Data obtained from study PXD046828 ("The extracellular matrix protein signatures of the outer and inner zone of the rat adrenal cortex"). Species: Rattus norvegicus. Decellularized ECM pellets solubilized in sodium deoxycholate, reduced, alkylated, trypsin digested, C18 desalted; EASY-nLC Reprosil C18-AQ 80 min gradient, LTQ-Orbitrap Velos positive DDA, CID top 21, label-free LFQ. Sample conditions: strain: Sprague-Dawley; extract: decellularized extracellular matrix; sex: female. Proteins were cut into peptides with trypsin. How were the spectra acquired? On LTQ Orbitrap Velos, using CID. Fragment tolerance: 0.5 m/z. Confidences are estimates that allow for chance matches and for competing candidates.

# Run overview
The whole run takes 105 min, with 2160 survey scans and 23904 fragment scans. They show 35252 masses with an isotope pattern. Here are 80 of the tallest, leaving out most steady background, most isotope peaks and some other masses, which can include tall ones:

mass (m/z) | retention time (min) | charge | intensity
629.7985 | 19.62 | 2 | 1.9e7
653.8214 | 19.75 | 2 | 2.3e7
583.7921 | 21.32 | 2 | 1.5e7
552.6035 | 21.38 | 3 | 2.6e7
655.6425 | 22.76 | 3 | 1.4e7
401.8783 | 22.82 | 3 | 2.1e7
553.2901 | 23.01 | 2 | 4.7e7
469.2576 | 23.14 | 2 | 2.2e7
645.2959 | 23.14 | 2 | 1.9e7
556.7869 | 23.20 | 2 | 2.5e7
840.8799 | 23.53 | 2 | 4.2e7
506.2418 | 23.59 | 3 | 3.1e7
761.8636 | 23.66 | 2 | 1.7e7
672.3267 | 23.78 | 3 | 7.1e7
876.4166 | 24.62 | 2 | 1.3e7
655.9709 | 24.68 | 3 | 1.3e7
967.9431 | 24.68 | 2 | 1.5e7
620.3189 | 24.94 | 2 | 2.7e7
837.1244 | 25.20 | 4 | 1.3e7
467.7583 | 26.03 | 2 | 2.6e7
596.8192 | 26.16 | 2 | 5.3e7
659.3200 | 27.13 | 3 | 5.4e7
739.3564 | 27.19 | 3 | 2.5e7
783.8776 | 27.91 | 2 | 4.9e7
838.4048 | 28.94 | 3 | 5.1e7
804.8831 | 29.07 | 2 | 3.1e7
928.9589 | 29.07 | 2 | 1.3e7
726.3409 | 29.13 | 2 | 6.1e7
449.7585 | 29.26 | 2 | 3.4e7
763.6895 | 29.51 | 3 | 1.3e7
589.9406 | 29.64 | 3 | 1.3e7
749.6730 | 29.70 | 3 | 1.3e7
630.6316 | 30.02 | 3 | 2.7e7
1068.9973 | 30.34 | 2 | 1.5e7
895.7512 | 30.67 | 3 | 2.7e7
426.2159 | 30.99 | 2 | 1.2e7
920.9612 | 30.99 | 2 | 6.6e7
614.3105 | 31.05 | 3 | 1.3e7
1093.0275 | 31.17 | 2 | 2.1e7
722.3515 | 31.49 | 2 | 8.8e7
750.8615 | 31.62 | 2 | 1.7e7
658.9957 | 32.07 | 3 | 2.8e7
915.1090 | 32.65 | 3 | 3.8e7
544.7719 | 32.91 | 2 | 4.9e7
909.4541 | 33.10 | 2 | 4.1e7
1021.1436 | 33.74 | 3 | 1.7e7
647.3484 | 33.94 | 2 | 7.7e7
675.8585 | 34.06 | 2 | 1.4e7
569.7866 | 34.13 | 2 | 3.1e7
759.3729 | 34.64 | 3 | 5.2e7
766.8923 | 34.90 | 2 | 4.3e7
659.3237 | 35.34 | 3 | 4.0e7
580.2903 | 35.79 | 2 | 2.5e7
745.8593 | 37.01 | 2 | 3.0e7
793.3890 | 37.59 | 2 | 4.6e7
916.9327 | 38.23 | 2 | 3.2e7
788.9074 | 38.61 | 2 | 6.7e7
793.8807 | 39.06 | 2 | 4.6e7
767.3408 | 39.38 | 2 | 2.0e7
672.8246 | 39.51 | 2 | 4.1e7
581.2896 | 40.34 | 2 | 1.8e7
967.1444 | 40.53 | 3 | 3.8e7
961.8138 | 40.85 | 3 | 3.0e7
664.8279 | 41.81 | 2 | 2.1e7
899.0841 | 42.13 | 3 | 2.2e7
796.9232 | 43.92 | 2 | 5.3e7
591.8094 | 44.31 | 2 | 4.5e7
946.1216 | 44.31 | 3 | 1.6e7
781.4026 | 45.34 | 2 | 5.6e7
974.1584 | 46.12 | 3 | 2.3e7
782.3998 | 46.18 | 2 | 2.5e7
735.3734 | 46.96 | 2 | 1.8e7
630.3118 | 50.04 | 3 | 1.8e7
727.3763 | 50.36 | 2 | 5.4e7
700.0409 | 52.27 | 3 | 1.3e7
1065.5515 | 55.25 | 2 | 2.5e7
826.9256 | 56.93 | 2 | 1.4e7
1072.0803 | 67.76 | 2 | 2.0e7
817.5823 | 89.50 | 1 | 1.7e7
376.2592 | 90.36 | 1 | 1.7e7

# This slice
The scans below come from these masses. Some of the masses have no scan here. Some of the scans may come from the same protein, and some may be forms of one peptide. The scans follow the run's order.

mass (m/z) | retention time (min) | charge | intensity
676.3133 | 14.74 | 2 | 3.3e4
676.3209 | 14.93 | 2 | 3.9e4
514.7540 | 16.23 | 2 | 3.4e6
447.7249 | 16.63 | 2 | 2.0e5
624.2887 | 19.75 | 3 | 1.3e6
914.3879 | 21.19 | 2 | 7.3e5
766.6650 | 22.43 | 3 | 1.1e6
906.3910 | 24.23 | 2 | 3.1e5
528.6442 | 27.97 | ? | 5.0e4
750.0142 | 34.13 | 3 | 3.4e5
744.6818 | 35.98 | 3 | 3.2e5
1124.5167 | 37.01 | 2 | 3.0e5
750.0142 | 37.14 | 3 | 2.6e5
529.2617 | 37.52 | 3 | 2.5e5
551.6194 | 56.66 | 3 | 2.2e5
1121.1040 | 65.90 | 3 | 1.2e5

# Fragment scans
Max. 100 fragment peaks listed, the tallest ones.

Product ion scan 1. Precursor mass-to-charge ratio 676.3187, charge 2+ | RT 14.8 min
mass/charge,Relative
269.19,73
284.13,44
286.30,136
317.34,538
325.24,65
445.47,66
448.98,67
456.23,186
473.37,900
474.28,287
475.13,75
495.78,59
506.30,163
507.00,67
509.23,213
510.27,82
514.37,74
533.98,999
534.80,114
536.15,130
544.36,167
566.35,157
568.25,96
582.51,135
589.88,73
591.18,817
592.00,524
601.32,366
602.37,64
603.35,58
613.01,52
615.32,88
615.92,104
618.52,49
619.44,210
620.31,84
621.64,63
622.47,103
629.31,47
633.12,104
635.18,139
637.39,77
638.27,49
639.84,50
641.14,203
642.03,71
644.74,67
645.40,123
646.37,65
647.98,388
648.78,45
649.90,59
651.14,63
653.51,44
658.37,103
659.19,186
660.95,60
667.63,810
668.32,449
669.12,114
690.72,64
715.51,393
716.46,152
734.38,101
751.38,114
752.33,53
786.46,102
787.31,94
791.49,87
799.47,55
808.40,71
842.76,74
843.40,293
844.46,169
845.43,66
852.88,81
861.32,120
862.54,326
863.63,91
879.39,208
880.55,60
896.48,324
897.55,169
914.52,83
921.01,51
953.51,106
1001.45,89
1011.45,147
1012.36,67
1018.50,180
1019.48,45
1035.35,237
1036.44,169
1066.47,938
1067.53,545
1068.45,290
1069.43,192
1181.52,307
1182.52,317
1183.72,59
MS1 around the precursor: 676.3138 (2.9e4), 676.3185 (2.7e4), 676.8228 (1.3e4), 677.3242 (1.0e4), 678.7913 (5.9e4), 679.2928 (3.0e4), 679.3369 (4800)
Ion assignments: y4 473.37, y5 544.36, y6 601.32, y7 715.51, y8 786.46, y9 843.40, y10 914.52, y11 1011.45, y11^2 506.30, y13 1181.52, y13^2 591.18, y14^2 647.98, b3 284.13, b6 509.23, b7 566.35, b8 637.39, b9 751.38, b10 808.40, b11 879.39, y4-NH3 456.23, b9-NH3 734.38, b11-H2O 861.32, p-H2O^2 667.63, y4 isotope 474.28, b6 isotope 510.27, y6 isotope 602.37, y7 isotope 716.46, b9 isotope 752.33, y9 isotope 844.46, b11 isotope 880.55, y11 isotope 1012.36
Putative peptide: GP[Oxidation]P[Oxidation]GPAGANGAP[Oxidation]GQR, leaning
Protein: Collagen alpha-1(III) chain (Col3a1, P13941), if the peptide is right

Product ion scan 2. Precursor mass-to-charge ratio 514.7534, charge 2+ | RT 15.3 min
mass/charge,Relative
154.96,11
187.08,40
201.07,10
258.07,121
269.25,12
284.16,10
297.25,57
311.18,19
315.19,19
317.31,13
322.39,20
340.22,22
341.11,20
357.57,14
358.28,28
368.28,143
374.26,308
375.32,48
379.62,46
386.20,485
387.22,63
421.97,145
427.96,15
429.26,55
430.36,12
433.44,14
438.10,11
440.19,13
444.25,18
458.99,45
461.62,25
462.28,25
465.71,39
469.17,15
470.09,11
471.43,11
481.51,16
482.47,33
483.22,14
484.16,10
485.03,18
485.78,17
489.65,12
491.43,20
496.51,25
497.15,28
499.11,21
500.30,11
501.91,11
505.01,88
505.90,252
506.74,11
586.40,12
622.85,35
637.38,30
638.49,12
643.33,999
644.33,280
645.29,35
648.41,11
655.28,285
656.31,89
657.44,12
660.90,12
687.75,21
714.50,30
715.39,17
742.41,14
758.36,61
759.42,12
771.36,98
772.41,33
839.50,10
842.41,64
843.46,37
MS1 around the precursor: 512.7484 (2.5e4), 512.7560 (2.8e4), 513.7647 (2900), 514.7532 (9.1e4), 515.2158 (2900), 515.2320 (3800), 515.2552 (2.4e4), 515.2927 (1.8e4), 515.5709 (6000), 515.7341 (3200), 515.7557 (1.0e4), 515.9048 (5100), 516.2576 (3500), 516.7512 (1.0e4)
Ion assignments: y4 374.26, y7 643.33, y8 714.50, y9 771.36, y10 842.41, y10^2 421.97, b3 258.07, b5 386.20, b6 499.11, b8 655.28, b4-H2O 297.25, b5-H2O 368.28, b8-H2O 637.38, p-H2O^2 505.90, y4 isotope 375.32, b5 isotope 387.22, b8-H2O isotope 638.49, y7 isotope 644.33, b8 isotope 656.31, y8 isotope 715.39, y9 isotope 772.41, y10 isotope 843.46
Putative peptide: GEAGAP[Oxidation]GVP[Oxidation]GGK, leaning
Protein: Collagen alpha-1(III) chain (Col3a1, P13941), if the peptide is right

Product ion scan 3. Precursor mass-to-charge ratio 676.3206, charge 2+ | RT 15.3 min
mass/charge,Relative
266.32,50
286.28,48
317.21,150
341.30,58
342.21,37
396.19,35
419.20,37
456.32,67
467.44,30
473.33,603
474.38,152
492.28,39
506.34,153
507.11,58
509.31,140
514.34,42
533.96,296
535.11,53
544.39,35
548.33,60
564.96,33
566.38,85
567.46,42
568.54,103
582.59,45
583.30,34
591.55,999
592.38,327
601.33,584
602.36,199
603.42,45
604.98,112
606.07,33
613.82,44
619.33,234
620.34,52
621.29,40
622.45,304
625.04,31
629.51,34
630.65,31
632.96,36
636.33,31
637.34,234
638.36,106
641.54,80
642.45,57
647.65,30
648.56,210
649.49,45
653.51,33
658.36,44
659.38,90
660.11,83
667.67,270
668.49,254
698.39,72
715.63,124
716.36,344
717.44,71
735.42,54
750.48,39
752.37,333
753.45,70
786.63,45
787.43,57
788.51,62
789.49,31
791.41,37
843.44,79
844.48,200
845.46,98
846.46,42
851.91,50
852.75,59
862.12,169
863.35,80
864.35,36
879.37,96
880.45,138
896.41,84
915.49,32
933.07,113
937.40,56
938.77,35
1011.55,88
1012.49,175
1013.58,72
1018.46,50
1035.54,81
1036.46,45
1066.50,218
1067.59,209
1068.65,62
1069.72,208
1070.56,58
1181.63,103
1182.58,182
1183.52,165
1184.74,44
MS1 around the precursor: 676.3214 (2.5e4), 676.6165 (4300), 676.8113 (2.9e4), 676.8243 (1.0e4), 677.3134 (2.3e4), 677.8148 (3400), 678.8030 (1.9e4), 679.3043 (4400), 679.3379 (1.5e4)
Ion assignments: y4 473.33, y5 544.39, y6 601.33, y7 715.63, y9 843.44, y11 1011.55, y11^2 506.34, y13 1181.63, y13^2 591.55, b4 341.30, b6 509.31, b7 566.38, b8 637.34, b11 879.37, y2-NH3 286.28, y4-NH3 456.32, y6-H2O 583.30, y7-NH3 698.39, b7-H2O 548.33, b8-H2O 619.33, b10-NH3 791.41, p-H2O^2 667.67, y4 isotope 474.38, b7 isotope 567.46, y6 isotope 602.36, b8-H2O isotope 620.34, b8 isotope 638.36
Putative peptide: GP[Oxidation]P[Oxidation]GPAGANGAP[Oxidation]GQR, leaning
Protein: Collagen alpha-1(III) chain (Col3a1, P13941), if the peptide is right

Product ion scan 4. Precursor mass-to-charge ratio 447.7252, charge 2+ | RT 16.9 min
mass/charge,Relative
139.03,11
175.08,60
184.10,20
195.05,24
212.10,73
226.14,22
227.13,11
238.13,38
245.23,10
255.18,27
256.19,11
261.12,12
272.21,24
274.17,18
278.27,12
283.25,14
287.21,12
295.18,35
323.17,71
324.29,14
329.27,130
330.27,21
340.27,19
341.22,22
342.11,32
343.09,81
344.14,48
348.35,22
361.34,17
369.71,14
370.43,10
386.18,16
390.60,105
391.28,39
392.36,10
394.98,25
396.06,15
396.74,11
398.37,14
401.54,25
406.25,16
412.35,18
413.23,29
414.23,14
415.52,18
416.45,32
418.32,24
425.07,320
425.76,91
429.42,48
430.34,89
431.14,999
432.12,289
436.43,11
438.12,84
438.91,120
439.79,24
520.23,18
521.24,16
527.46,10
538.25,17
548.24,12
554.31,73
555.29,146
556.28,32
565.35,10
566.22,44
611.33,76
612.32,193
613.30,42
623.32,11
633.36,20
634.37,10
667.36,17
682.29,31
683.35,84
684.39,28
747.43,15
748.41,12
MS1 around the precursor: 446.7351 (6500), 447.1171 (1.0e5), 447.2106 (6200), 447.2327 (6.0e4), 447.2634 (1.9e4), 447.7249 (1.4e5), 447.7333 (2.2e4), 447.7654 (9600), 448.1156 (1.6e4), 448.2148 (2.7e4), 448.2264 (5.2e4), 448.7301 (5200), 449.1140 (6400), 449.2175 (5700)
Ion assignments: y1 175.08, y2 272.21, y3 329.27, y5 554.31, y6 611.33, b4 341.22, b5 438.12, b6 566.22, y2-NH3 255.18, b4-H2O 323.17, p-H2O^2 438.91
Putative peptide: GP[Oxidation]P[Oxidation]GPQGPR, tentative
Protein: a variant or close relative of Collagen alpha-1(III) chain (Col3a1, P13941), if the peptide is right

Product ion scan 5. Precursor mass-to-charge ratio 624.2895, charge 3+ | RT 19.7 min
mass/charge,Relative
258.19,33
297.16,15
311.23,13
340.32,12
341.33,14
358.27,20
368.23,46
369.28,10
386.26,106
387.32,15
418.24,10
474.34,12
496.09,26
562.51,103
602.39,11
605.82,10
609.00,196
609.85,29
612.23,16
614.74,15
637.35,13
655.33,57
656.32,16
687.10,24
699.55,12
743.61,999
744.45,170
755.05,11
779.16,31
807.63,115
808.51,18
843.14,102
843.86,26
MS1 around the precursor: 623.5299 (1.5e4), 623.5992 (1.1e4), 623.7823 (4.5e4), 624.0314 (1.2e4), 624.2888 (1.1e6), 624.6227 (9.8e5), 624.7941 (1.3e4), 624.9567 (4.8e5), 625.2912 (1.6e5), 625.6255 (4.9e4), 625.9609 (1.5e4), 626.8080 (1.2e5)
Ion assignments: y13^2 609.00, y15^2 687.10, y16^2 743.61, y17^2 779.16, y18^2 807.63, y19^2 843.14, y19^3 562.51, b3 258.19, b5 386.26, b8 655.33, b5-H2O 368.23, a5 358.27, b5-H2O isotope 369.28, b5 isotope 387.32, b8 isotope 656.32
Putative peptide: GEAGAP[Oxidation]GVP[Oxidation]GGKGDSGAP[Oxidation]GER, tentative
Protein: Collagen alpha-1(III) chain (Col3a1, P13941), if the peptide is right

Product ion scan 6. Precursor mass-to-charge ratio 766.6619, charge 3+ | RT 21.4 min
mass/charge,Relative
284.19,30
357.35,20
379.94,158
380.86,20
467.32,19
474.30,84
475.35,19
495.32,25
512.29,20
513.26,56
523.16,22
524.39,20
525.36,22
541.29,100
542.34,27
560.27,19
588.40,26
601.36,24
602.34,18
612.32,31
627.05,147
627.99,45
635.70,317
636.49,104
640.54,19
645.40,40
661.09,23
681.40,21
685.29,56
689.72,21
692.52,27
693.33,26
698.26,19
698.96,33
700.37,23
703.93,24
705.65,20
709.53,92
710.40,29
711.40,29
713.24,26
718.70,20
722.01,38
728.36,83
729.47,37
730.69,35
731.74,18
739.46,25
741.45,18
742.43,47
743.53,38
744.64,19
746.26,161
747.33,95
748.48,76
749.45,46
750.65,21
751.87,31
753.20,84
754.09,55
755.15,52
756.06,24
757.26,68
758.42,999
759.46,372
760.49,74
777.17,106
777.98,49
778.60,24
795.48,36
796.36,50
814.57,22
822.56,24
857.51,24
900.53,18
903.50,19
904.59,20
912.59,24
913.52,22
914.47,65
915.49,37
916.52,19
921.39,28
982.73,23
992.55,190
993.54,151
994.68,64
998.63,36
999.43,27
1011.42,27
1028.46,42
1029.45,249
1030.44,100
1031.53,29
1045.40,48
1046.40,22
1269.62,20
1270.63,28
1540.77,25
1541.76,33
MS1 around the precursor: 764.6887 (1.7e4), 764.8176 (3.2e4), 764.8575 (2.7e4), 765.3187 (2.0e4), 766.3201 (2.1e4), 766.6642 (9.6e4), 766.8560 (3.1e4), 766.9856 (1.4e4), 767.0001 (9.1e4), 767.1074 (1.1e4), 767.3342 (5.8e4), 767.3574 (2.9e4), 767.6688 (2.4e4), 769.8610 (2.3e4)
Ion assignments: y4 474.30, y5 588.40, y6 645.40, y7 758.42, y7^2 379.94, y8 857.51, y9 914.47, y16^2 777.17, b8 746.26, b11 1045.40, b14 1270.63, b14^2 635.70, b17 1540.77, b3-H2O 284.19, b8-H2O 728.36, b14-H2O^2 or y13^2 627.05, y4 isotope 475.35, b8-H2O isotope 729.47, b8 isotope 747.33, y7 isotope 759.46, y9 isotope 915.49, b11 isotope 1046.40
Putative peptide: GEDGKDGSP[Oxidation]GEPGANGVP[Oxidation]GNP[Oxidation]GER, doubtful; alternatively GEDGKDGSPGEP[Oxidation]GANGVP[Oxidation]GNP[Oxidation]GER, doubtful
Protein: Collagen alpha-1(III) chain (Col3a1, P13941), if the peptide is right

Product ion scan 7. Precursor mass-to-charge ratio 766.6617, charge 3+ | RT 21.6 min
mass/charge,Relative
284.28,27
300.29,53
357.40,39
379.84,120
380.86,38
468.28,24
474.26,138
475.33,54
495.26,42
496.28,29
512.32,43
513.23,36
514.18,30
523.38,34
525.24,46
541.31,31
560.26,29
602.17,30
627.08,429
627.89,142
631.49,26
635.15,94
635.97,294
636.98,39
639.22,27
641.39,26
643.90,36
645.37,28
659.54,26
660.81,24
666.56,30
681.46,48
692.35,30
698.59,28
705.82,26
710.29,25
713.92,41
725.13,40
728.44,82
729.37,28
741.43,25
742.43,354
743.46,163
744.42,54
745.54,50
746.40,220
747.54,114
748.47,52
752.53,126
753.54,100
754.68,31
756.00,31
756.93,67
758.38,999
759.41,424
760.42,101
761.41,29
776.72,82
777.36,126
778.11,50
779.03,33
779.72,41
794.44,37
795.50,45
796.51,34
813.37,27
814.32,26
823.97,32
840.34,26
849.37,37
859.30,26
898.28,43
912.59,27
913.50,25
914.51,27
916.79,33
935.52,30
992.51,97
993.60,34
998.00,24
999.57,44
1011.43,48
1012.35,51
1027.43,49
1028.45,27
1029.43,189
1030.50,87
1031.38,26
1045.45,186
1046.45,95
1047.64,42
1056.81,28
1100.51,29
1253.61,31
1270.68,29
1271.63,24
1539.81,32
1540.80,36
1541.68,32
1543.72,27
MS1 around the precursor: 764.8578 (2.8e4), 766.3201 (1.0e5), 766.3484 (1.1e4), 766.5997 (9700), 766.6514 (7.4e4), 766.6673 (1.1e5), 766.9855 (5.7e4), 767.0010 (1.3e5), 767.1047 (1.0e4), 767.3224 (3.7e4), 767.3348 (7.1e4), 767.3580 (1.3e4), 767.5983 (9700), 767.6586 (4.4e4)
Ion assignments: y4 474.26, y6 645.37, y7 758.38, y7^2 379.84, y9 914.51, y13 1253.61, y16^2 776.72, b6 602.17, b8 746.40, b9 859.30, b11 1045.45, b14 1270.68, b14^2 635.97, b17 1540.80, b22^2 998.00, b8-H2O 728.44, b11-H2O 1027.43, b14-H2O^2 or y13^2 627.08, y4 isotope 475.33, b8 isotope 747.54, y7 isotope 759.41, b11 isotope 1046.45, b14 isotope 1271.63, b17 isotope 1541.68
Putative peptide: GEDGKDGSP[Oxidation]GEPGANGVP[Oxidation]GNP[Oxidation]GER, tentative
Protein: Collagen alpha-1(III) chain (Col3a1, P13941), if the peptide is right

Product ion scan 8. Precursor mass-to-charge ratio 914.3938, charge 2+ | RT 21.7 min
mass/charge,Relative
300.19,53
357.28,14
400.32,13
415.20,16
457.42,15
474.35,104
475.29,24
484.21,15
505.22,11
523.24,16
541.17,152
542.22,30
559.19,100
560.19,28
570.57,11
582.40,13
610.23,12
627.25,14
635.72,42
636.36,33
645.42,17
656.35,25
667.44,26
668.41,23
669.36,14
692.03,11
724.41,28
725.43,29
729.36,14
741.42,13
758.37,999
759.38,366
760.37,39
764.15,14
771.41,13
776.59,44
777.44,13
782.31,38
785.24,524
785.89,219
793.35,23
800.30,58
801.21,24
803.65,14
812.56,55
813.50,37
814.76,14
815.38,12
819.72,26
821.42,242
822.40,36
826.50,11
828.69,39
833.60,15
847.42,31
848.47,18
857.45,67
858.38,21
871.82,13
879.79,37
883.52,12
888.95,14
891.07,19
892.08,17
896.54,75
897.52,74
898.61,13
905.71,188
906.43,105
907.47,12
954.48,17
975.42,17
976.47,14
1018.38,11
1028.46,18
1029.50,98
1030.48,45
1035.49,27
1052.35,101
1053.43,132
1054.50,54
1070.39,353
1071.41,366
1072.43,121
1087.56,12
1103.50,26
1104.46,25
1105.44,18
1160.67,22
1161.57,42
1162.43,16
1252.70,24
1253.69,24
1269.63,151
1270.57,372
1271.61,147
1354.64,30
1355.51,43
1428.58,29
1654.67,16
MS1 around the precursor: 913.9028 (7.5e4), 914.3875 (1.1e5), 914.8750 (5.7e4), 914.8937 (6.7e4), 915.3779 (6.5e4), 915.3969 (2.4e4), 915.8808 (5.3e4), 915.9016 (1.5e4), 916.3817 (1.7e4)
Ion assignments: y4 474.35, y7 758.37, y8 857.45, y13 1269.63, y16^2 785.24, b6 559.19, b9 800.30, b12 1070.39, b15 1354.64, y9-H2O 896.54, b6-H2O 541.17, b9-H2O 782.31, b12-H2O 1052.35, b12-NH3 1053.43, p-H2O^2 905.71, y4 isotope 475.29, b6 isotope 560.19, y7 isotope 759.38, b9 isotope 801.21, y8 isotope 858.38, b12-NH3 isotope 1054.50
Putative peptide: DGSP[Oxidation]GEP[Oxidation]GANGVP[Oxidation]GNP[Oxidation]GER, leaning
Protein: Collagen alpha-1(III) chain (Col3a1, P13941), if the peptide is right

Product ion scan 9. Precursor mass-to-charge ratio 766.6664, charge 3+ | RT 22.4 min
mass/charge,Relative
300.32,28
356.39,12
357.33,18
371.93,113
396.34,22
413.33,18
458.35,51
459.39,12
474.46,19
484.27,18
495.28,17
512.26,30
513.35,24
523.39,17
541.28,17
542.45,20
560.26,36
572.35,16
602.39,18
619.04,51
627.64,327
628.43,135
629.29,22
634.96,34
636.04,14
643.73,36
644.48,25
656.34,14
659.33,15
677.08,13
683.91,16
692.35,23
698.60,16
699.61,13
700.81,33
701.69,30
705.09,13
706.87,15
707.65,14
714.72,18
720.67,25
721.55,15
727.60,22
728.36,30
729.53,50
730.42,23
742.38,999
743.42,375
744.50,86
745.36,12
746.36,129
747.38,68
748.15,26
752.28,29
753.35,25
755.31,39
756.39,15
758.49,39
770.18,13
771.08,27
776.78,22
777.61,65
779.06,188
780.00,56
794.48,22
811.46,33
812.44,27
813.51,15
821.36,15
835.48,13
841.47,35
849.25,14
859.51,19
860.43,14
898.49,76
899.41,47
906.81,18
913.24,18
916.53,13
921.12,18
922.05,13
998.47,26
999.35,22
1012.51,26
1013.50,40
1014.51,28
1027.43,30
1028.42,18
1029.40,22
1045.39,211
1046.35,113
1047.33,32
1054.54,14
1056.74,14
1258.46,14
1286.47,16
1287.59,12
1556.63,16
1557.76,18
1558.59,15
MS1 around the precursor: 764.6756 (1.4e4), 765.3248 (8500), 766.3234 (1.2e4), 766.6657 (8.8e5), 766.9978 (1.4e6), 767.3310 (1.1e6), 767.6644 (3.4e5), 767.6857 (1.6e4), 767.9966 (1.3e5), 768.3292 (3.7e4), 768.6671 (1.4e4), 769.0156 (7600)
Ion assignments: y4 458.35, y7 742.38, y7^2 371.93, y8 841.47, y9 898.49, y10 1012.51, y11^2 542.45, y13^2 627.64, b8 746.36, b11 1045.39, b14^2 643.73, b15^2 700.81, b16^2 729.53, b17^2 779.06, y17-H2O^2 811.46, b8-H2O 728.36, b11-H2O 1027.43, y4 isotope 459.39, y7 isotope 743.42, b8 isotope 747.38, b11-H2O isotope 1028.42, b11 isotope 1046.35
Putative peptide: GEDGKDGSP[Oxidation]GEP[Oxidation]GANGVP[Oxidation]GNPGER, leaning
Protein: Collagen alpha-1(III) chain (Col3a1, P13941), if the peptide is right

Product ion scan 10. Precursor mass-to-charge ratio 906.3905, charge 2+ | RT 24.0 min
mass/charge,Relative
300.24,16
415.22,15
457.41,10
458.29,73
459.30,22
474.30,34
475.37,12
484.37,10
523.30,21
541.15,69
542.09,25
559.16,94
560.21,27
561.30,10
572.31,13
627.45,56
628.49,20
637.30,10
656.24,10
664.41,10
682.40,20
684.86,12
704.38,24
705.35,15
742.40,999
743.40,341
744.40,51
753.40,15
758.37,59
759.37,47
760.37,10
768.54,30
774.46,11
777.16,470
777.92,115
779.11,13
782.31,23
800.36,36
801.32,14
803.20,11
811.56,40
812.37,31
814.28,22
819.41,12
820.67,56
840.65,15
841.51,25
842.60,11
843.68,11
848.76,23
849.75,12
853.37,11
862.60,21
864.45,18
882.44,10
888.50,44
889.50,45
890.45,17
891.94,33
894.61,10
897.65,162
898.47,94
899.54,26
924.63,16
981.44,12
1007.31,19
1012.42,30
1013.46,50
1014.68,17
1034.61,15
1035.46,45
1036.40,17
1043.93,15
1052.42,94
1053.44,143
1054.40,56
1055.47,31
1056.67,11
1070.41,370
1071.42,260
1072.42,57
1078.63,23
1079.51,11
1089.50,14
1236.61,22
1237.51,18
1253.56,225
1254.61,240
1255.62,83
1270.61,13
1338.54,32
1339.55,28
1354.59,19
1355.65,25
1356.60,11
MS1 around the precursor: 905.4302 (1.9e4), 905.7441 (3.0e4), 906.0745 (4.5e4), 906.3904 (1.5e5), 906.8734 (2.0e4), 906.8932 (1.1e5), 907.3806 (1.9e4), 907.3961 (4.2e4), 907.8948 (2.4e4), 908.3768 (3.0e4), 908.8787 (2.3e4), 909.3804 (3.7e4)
Ion assignments: y4 458.29, y7 742.40, y8 841.51, y9 898.47, y10 1012.42, y13 1253.56, y13^2 627.45, y16^2 777.16, b6 559.16, b9 800.36, b12 1070.41, y13-NH3 1236.61, b6-H2O 541.15, b9-H2O 782.31, b12-H2O 1052.42, b12-NH3 1053.44, p-H2O^2 897.65, y4 isotope 459.30, b6-H2O isotope 542.09, b6 isotope 560.21, y7 isotope 743.40, b9 isotope 801.32, y8 isotope 842.60, y9 isotope 899.54, b12-NH3 isotope 1054.40, b12 isotope 1071.42, y13-NH3 isotope 1237.51
Putative peptide: DGSP[Oxidation]GEP[Oxidation]GANGVP[Oxidation]GNPGER, leaning; alternatively DGSP[Oxidation]GEP[Oxidation]GANGVPGNP[Oxidation]GER, doubtful
Protein: Collagen alpha-1(III) chain (Col3a1, P13941), if the peptide is right

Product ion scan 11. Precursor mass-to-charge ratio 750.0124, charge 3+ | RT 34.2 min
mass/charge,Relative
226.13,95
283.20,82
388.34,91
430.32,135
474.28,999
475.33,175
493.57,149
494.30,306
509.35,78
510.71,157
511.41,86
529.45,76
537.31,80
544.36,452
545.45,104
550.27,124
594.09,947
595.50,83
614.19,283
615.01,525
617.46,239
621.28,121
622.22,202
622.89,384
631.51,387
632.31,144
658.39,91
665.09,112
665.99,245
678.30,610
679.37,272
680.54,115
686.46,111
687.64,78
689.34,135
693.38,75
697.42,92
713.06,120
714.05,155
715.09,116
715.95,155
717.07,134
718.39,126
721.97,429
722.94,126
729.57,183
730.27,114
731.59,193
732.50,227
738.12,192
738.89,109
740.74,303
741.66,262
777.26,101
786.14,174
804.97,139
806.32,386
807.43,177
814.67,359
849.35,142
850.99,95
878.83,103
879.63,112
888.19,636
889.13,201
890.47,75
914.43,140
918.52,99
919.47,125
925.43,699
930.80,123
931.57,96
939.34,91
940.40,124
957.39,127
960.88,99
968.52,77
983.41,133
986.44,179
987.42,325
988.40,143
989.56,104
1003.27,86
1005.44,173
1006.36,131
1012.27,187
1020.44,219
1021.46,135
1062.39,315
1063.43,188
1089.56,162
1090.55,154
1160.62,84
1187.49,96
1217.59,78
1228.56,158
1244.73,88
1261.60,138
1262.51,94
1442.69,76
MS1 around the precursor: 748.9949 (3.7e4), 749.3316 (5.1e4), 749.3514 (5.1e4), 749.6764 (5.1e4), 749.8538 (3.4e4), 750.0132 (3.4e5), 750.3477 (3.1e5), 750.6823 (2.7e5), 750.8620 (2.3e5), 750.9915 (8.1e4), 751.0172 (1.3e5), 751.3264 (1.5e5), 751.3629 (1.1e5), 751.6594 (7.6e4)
Ion assignments: y4 474.28, y5 621.28, y6 678.30, y7 806.32, y8 919.47, y10 1089.56, y11^2 594.09, y12^2 622.22, y13^2 665.99, y20^2 983.41, y21^2 1012.27, b3 226.13, b4 283.20, b7 550.27, b11 918.52, b12 1005.44, b13 1062.39, b17 1442.69, b17^2 721.97, b18^2 786.14, b19^2 814.67, b20^2 888.19, b12-H2O^2 494.30, a11 890.47, y18^2 or b20-H2O^2 878.83, y4 isotope 475.33, y6 isotope 679.37, y7 isotope 807.43, b12 isotope 1006.36, b13 isotope 1063.43
Putative peptide: GPAGPP[Oxidation]GPP[Oxidation]GTSGPP[Oxidation]GLQGM[Oxidation]P[Oxidation]GER, leaning
Protein: Collagen alpha-1(III) chain (Col3a1, P13941), if the peptide is right

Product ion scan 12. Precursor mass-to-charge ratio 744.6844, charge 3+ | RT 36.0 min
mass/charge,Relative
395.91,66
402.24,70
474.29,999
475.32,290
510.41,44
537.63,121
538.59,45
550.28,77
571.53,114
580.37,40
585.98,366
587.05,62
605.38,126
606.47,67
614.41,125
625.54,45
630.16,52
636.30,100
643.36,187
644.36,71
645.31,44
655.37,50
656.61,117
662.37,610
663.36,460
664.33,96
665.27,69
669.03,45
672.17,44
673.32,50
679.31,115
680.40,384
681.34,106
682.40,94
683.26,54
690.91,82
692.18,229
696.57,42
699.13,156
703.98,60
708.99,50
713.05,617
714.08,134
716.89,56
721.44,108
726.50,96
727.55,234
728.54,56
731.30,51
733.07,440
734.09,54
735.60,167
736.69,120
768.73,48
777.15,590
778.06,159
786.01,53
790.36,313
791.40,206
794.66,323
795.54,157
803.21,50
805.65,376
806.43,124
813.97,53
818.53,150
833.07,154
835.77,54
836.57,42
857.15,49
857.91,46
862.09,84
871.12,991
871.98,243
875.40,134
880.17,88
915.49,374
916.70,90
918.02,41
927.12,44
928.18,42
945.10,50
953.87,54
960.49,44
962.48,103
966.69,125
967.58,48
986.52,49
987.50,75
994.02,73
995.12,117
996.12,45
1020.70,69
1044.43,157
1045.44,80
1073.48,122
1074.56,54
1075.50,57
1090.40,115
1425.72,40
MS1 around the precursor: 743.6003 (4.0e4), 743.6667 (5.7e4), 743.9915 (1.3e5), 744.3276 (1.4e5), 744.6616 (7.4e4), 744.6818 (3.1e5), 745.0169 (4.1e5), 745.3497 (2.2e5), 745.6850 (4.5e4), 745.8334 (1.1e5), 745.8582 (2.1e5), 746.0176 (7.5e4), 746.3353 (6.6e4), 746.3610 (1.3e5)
Ion assignments: y4 474.29, y5 605.38, y6 662.37, y7 790.36, y9 960.49, y10 1073.48, y11^2 585.98, y12^2 614.41, y19^2 927.12, b7 550.28, b14^2 580.37, b18^2 786.01, b20^2 880.17, y17-H2O^2 833.07, y20-H2O^2 966.69, y21-H2O^2 995.12, b12-H2O 987.50, b13-H2O 1044.43, b14-H2O^2 571.53, b16-H2O^2 656.61, b17-H2O^2 713.05, b18-H2O^2 777.15, b19-H2O^2 805.65, y7 isotope 791.40, b13-H2O isotope 1045.44, y10 isotope 1074.56
Putative peptide: GPAGPP[Oxidation]GPP[Oxidation]GTSGPP[Oxidation]GLQGMP[Oxidation]GER, tentative; alternatively GPAGPP[Oxidation]GP[Oxidation]PGTSGPP[Oxidation]GLQGMP[Oxidation]GER, doubtful
Protein: Collagen alpha-1(III) chain (Col3a1, P13941), if the peptide is right

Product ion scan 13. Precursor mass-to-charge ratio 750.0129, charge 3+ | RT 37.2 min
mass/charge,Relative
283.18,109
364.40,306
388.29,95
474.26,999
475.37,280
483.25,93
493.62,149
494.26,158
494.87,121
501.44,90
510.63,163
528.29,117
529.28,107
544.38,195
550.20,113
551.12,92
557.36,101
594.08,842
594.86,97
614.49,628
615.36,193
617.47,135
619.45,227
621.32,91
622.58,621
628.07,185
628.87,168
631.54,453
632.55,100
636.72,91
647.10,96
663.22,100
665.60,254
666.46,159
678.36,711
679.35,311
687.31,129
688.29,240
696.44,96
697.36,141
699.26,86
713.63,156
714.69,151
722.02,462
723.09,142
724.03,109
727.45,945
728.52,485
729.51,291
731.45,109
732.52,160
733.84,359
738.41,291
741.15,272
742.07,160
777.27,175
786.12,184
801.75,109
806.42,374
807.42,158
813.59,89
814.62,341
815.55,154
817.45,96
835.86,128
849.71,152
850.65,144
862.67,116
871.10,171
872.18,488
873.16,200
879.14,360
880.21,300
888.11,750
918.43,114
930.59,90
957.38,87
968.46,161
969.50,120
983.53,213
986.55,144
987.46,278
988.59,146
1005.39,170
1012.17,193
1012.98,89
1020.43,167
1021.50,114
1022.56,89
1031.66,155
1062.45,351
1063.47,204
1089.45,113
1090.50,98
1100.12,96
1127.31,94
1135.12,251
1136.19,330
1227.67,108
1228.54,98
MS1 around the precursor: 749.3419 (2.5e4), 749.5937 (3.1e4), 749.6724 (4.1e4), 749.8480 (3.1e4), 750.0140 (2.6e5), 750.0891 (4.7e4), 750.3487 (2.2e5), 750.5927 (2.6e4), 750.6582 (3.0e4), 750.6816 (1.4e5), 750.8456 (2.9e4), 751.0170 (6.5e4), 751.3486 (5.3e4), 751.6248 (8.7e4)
Ion assignments: y4 474.26, y5 621.32, y6 678.36, y7 806.42, y10 1089.45, y11^2 594.08, y12^2 622.58, y16^2 801.75, y20^2 983.53, y21^2 1012.17, b4 283.18, b7 550.20, b10 817.45, b11 918.43, b12 1005.39, b13 1062.45, b17^2 722.02, b18^2 786.12, b19^2 814.62, b20^2 888.11, y4 isotope 475.37, y6 isotope 679.35, y7 isotope 807.42, b13 isotope 1063.47, y10 isotope 1090.50
Putative peptide: GPAGPP[Oxidation]GPP[Oxidation]GTSGPP[Oxidation]GLQGM[Oxidation]P[Oxidation]GER, leaning
Protein: Collagen alpha-1(III) chain (Col3a1, P13941), if the peptide is right

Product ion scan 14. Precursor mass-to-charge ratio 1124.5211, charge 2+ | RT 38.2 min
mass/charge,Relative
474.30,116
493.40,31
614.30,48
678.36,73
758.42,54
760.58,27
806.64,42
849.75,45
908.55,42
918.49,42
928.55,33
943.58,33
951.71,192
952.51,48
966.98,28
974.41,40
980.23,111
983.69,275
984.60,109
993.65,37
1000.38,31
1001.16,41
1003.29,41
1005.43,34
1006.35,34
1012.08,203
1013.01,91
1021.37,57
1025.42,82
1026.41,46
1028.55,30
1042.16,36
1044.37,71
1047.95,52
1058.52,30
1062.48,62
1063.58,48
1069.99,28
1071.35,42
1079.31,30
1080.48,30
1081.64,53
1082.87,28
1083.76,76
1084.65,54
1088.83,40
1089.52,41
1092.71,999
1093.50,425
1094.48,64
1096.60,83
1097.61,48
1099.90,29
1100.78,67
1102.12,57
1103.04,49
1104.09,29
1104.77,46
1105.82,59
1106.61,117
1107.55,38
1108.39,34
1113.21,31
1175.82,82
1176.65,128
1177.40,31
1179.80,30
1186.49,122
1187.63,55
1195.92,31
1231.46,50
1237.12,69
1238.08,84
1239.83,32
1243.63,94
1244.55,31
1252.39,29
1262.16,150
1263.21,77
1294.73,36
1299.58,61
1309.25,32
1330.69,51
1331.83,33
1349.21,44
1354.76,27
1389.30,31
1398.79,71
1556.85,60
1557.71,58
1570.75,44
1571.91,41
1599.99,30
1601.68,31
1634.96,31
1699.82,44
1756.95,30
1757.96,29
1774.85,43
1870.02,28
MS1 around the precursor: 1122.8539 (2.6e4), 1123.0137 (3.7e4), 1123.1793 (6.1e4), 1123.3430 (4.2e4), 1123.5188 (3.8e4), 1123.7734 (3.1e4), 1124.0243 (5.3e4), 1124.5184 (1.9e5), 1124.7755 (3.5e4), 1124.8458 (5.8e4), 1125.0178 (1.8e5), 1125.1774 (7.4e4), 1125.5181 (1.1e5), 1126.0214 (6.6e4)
Ion assignments: y4 474.30, y6 678.36, y10 1089.52, y11 1186.49, y12 1243.63, y13 1330.69, y16 1601.68, y20^2 983.69, y21^2 1012.08, b6 493.40, b9 760.58, b11 918.49, b12 1005.43, b13 1062.48, b18 1570.75, b20 1774.85, b20-H2O 1756.95, b21-H2O 1870.02, b13 isotope 1063.58, y11 isotope 1187.63, y12 isotope 1244.55, y13 isotope 1331.83, b18 isotope 1571.91
Putative peptide: GPAGPP[Oxidation]GPP[Oxidation]GTSGPP[Oxidation]GLQGM[Oxidation]P[Oxidation]GER, leaning
Protein: Collagen alpha-1(III) chain (Col3a1, P13941), if the peptide is right

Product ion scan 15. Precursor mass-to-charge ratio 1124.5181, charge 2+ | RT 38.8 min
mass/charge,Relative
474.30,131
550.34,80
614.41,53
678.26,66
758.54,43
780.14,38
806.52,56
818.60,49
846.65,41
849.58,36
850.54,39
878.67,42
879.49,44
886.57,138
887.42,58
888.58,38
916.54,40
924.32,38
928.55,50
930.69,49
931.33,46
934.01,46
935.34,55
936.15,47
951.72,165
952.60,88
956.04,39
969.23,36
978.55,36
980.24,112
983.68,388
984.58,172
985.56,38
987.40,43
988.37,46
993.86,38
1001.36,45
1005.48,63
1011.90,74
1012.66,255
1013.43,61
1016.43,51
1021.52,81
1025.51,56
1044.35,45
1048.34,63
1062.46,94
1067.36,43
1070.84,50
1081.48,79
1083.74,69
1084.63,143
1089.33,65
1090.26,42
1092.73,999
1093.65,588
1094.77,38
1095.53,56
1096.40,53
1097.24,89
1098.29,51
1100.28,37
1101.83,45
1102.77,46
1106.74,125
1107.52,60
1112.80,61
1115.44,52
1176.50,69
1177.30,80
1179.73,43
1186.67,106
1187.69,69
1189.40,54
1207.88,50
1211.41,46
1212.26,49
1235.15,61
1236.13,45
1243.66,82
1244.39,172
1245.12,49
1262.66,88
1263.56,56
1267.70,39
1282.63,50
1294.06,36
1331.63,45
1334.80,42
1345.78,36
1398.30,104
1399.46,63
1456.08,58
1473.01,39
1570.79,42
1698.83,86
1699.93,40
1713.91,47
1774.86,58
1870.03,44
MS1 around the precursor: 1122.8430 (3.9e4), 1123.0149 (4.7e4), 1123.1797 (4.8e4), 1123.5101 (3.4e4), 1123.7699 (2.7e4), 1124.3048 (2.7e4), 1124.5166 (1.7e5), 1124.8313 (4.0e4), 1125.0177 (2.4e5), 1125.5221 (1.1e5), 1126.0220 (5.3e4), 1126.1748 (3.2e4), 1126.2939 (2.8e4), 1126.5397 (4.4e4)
Ion assignments: y4 474.30, y6 678.26, y7 806.52, y11 1186.67, y12 1243.66, y17 1698.83, y20^2 983.68, b7 550.34, b12 1005.48, b13 1062.46, b18 1570.79, b20 1774.86, y11 isotope 1187.69, y17 isotope 1699.93
Putative peptide: GPAGPP[Oxidation]GPP[Oxidation]GTSGPP[Oxidation]GLQGM[Oxidation]P[Oxidation]GER, doubtful
Protein: Collagen alpha-1(III) chain (Col3a1, P13941), if the peptide is right

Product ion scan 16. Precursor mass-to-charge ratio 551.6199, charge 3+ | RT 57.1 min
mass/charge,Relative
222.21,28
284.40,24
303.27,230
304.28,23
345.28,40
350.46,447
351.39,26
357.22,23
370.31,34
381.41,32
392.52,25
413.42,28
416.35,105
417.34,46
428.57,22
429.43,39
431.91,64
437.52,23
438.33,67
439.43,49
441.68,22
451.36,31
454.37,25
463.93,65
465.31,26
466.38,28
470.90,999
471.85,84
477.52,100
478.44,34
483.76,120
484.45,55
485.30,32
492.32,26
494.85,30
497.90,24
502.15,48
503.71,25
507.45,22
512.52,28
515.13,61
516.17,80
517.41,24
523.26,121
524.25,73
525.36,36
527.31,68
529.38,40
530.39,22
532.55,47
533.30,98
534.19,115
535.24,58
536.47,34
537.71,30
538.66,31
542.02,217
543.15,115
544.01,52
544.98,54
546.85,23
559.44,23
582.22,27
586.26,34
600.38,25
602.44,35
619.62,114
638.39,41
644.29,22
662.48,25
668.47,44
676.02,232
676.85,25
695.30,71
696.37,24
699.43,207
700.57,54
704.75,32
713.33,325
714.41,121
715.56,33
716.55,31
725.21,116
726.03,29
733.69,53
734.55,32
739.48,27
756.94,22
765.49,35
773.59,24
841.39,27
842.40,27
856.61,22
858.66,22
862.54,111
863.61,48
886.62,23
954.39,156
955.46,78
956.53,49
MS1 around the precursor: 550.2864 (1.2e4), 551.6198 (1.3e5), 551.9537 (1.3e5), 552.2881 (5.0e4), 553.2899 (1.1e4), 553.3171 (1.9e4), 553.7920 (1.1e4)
Ion assignments: y3 303.27, y4 416.35, y5 529.38, y7 699.43, y7^2 350.46, y10^2 470.90, b7 600.38, b8 713.33, b11 954.39, b11^2 477.52, b12^2 534.19, b14^2 619.62, b15^2 676.02, y7 isotope 700.57, b8 isotope 714.41, b11 isotope 955.46
Putative peptide: GEMGPAGIP[Oxidation]GAP[Oxidation]GLLGAR, leaning
Protein: Collagen alpha-1(III) chain (Col3a1, P13941), if the peptide is right

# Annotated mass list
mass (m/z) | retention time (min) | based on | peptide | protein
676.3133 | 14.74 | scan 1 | GP[Oxidation]P[Oxidation]GPAGANGAP[Oxidation]GQR (uncertain) | Col3a1, if the peptide is right
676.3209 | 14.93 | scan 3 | GP[Oxidation]P[Oxidation]GPAGANGAP[Oxidation]GQR (uncertain) | Col3a1, if the peptide is right
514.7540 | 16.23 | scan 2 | GEAGAP[Oxidation]GVP[Oxidation]GGK (uncertain) | Col3a1, if the peptide is right
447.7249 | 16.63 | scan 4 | GP[Oxidation]P[Oxidation]GPQGPR (only a guess) | a variant or close relative of Col3a1, if the peptide is right
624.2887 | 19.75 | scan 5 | GEAGAP[Oxidation]GVP[Oxidation]GGKGDSGAP[Oxidation]GER (only a guess) | Col3a1, if the peptide is right
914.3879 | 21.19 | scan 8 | DGSP[Oxidation]GEP[Oxidation]GANGVP[Oxidation]GNP[Oxidation]GER (uncertain) | Col3a1, if the peptide is right
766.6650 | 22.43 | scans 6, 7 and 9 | GEDGKDGSP[Oxidation]GEP[Oxidation]GANGVP[Oxidation]GNPGER (uncertain) | Col3a1, if the peptide is right
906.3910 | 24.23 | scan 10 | DGSP[Oxidation]GEP[Oxidation]GANGVP[Oxidation]GNPGER (uncertain) | Col3a1, if the peptide is right
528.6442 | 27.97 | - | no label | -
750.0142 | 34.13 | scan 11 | GPAGPP[Oxidation]GPP[Oxidation]GTSGPP[Oxidation]GLQGM[Oxidation]P[Oxidation]GER (uncertain) | Col3a1, if the peptide is right
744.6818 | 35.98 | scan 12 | GPAGPP[Oxidation]GPP[Oxidation]GTSGPP[Oxidation]GLQGMP[Oxidation]GER (uncertain) | Col3a1, if the peptide is right
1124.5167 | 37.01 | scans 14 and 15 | GPAGPP[Oxidation]GPP[Oxidation]GTSGPP[Oxidation]GLQGM[Oxidation]P[Oxidation]GER (uncertain) | Col3a1, if the peptide is right
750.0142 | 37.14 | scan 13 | GPAGPP[Oxidation]GPP[Oxidation]GTSGPP[Oxidation]GLQGM[Oxidation]P[Oxidation]GER (uncertain) | Col3a1, if the peptide is right
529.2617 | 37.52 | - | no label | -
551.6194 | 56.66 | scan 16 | GEMGPAGIP[Oxidation]GAP[Oxidation]GLLGAR (uncertain) | Col3a1, if the peptide is right
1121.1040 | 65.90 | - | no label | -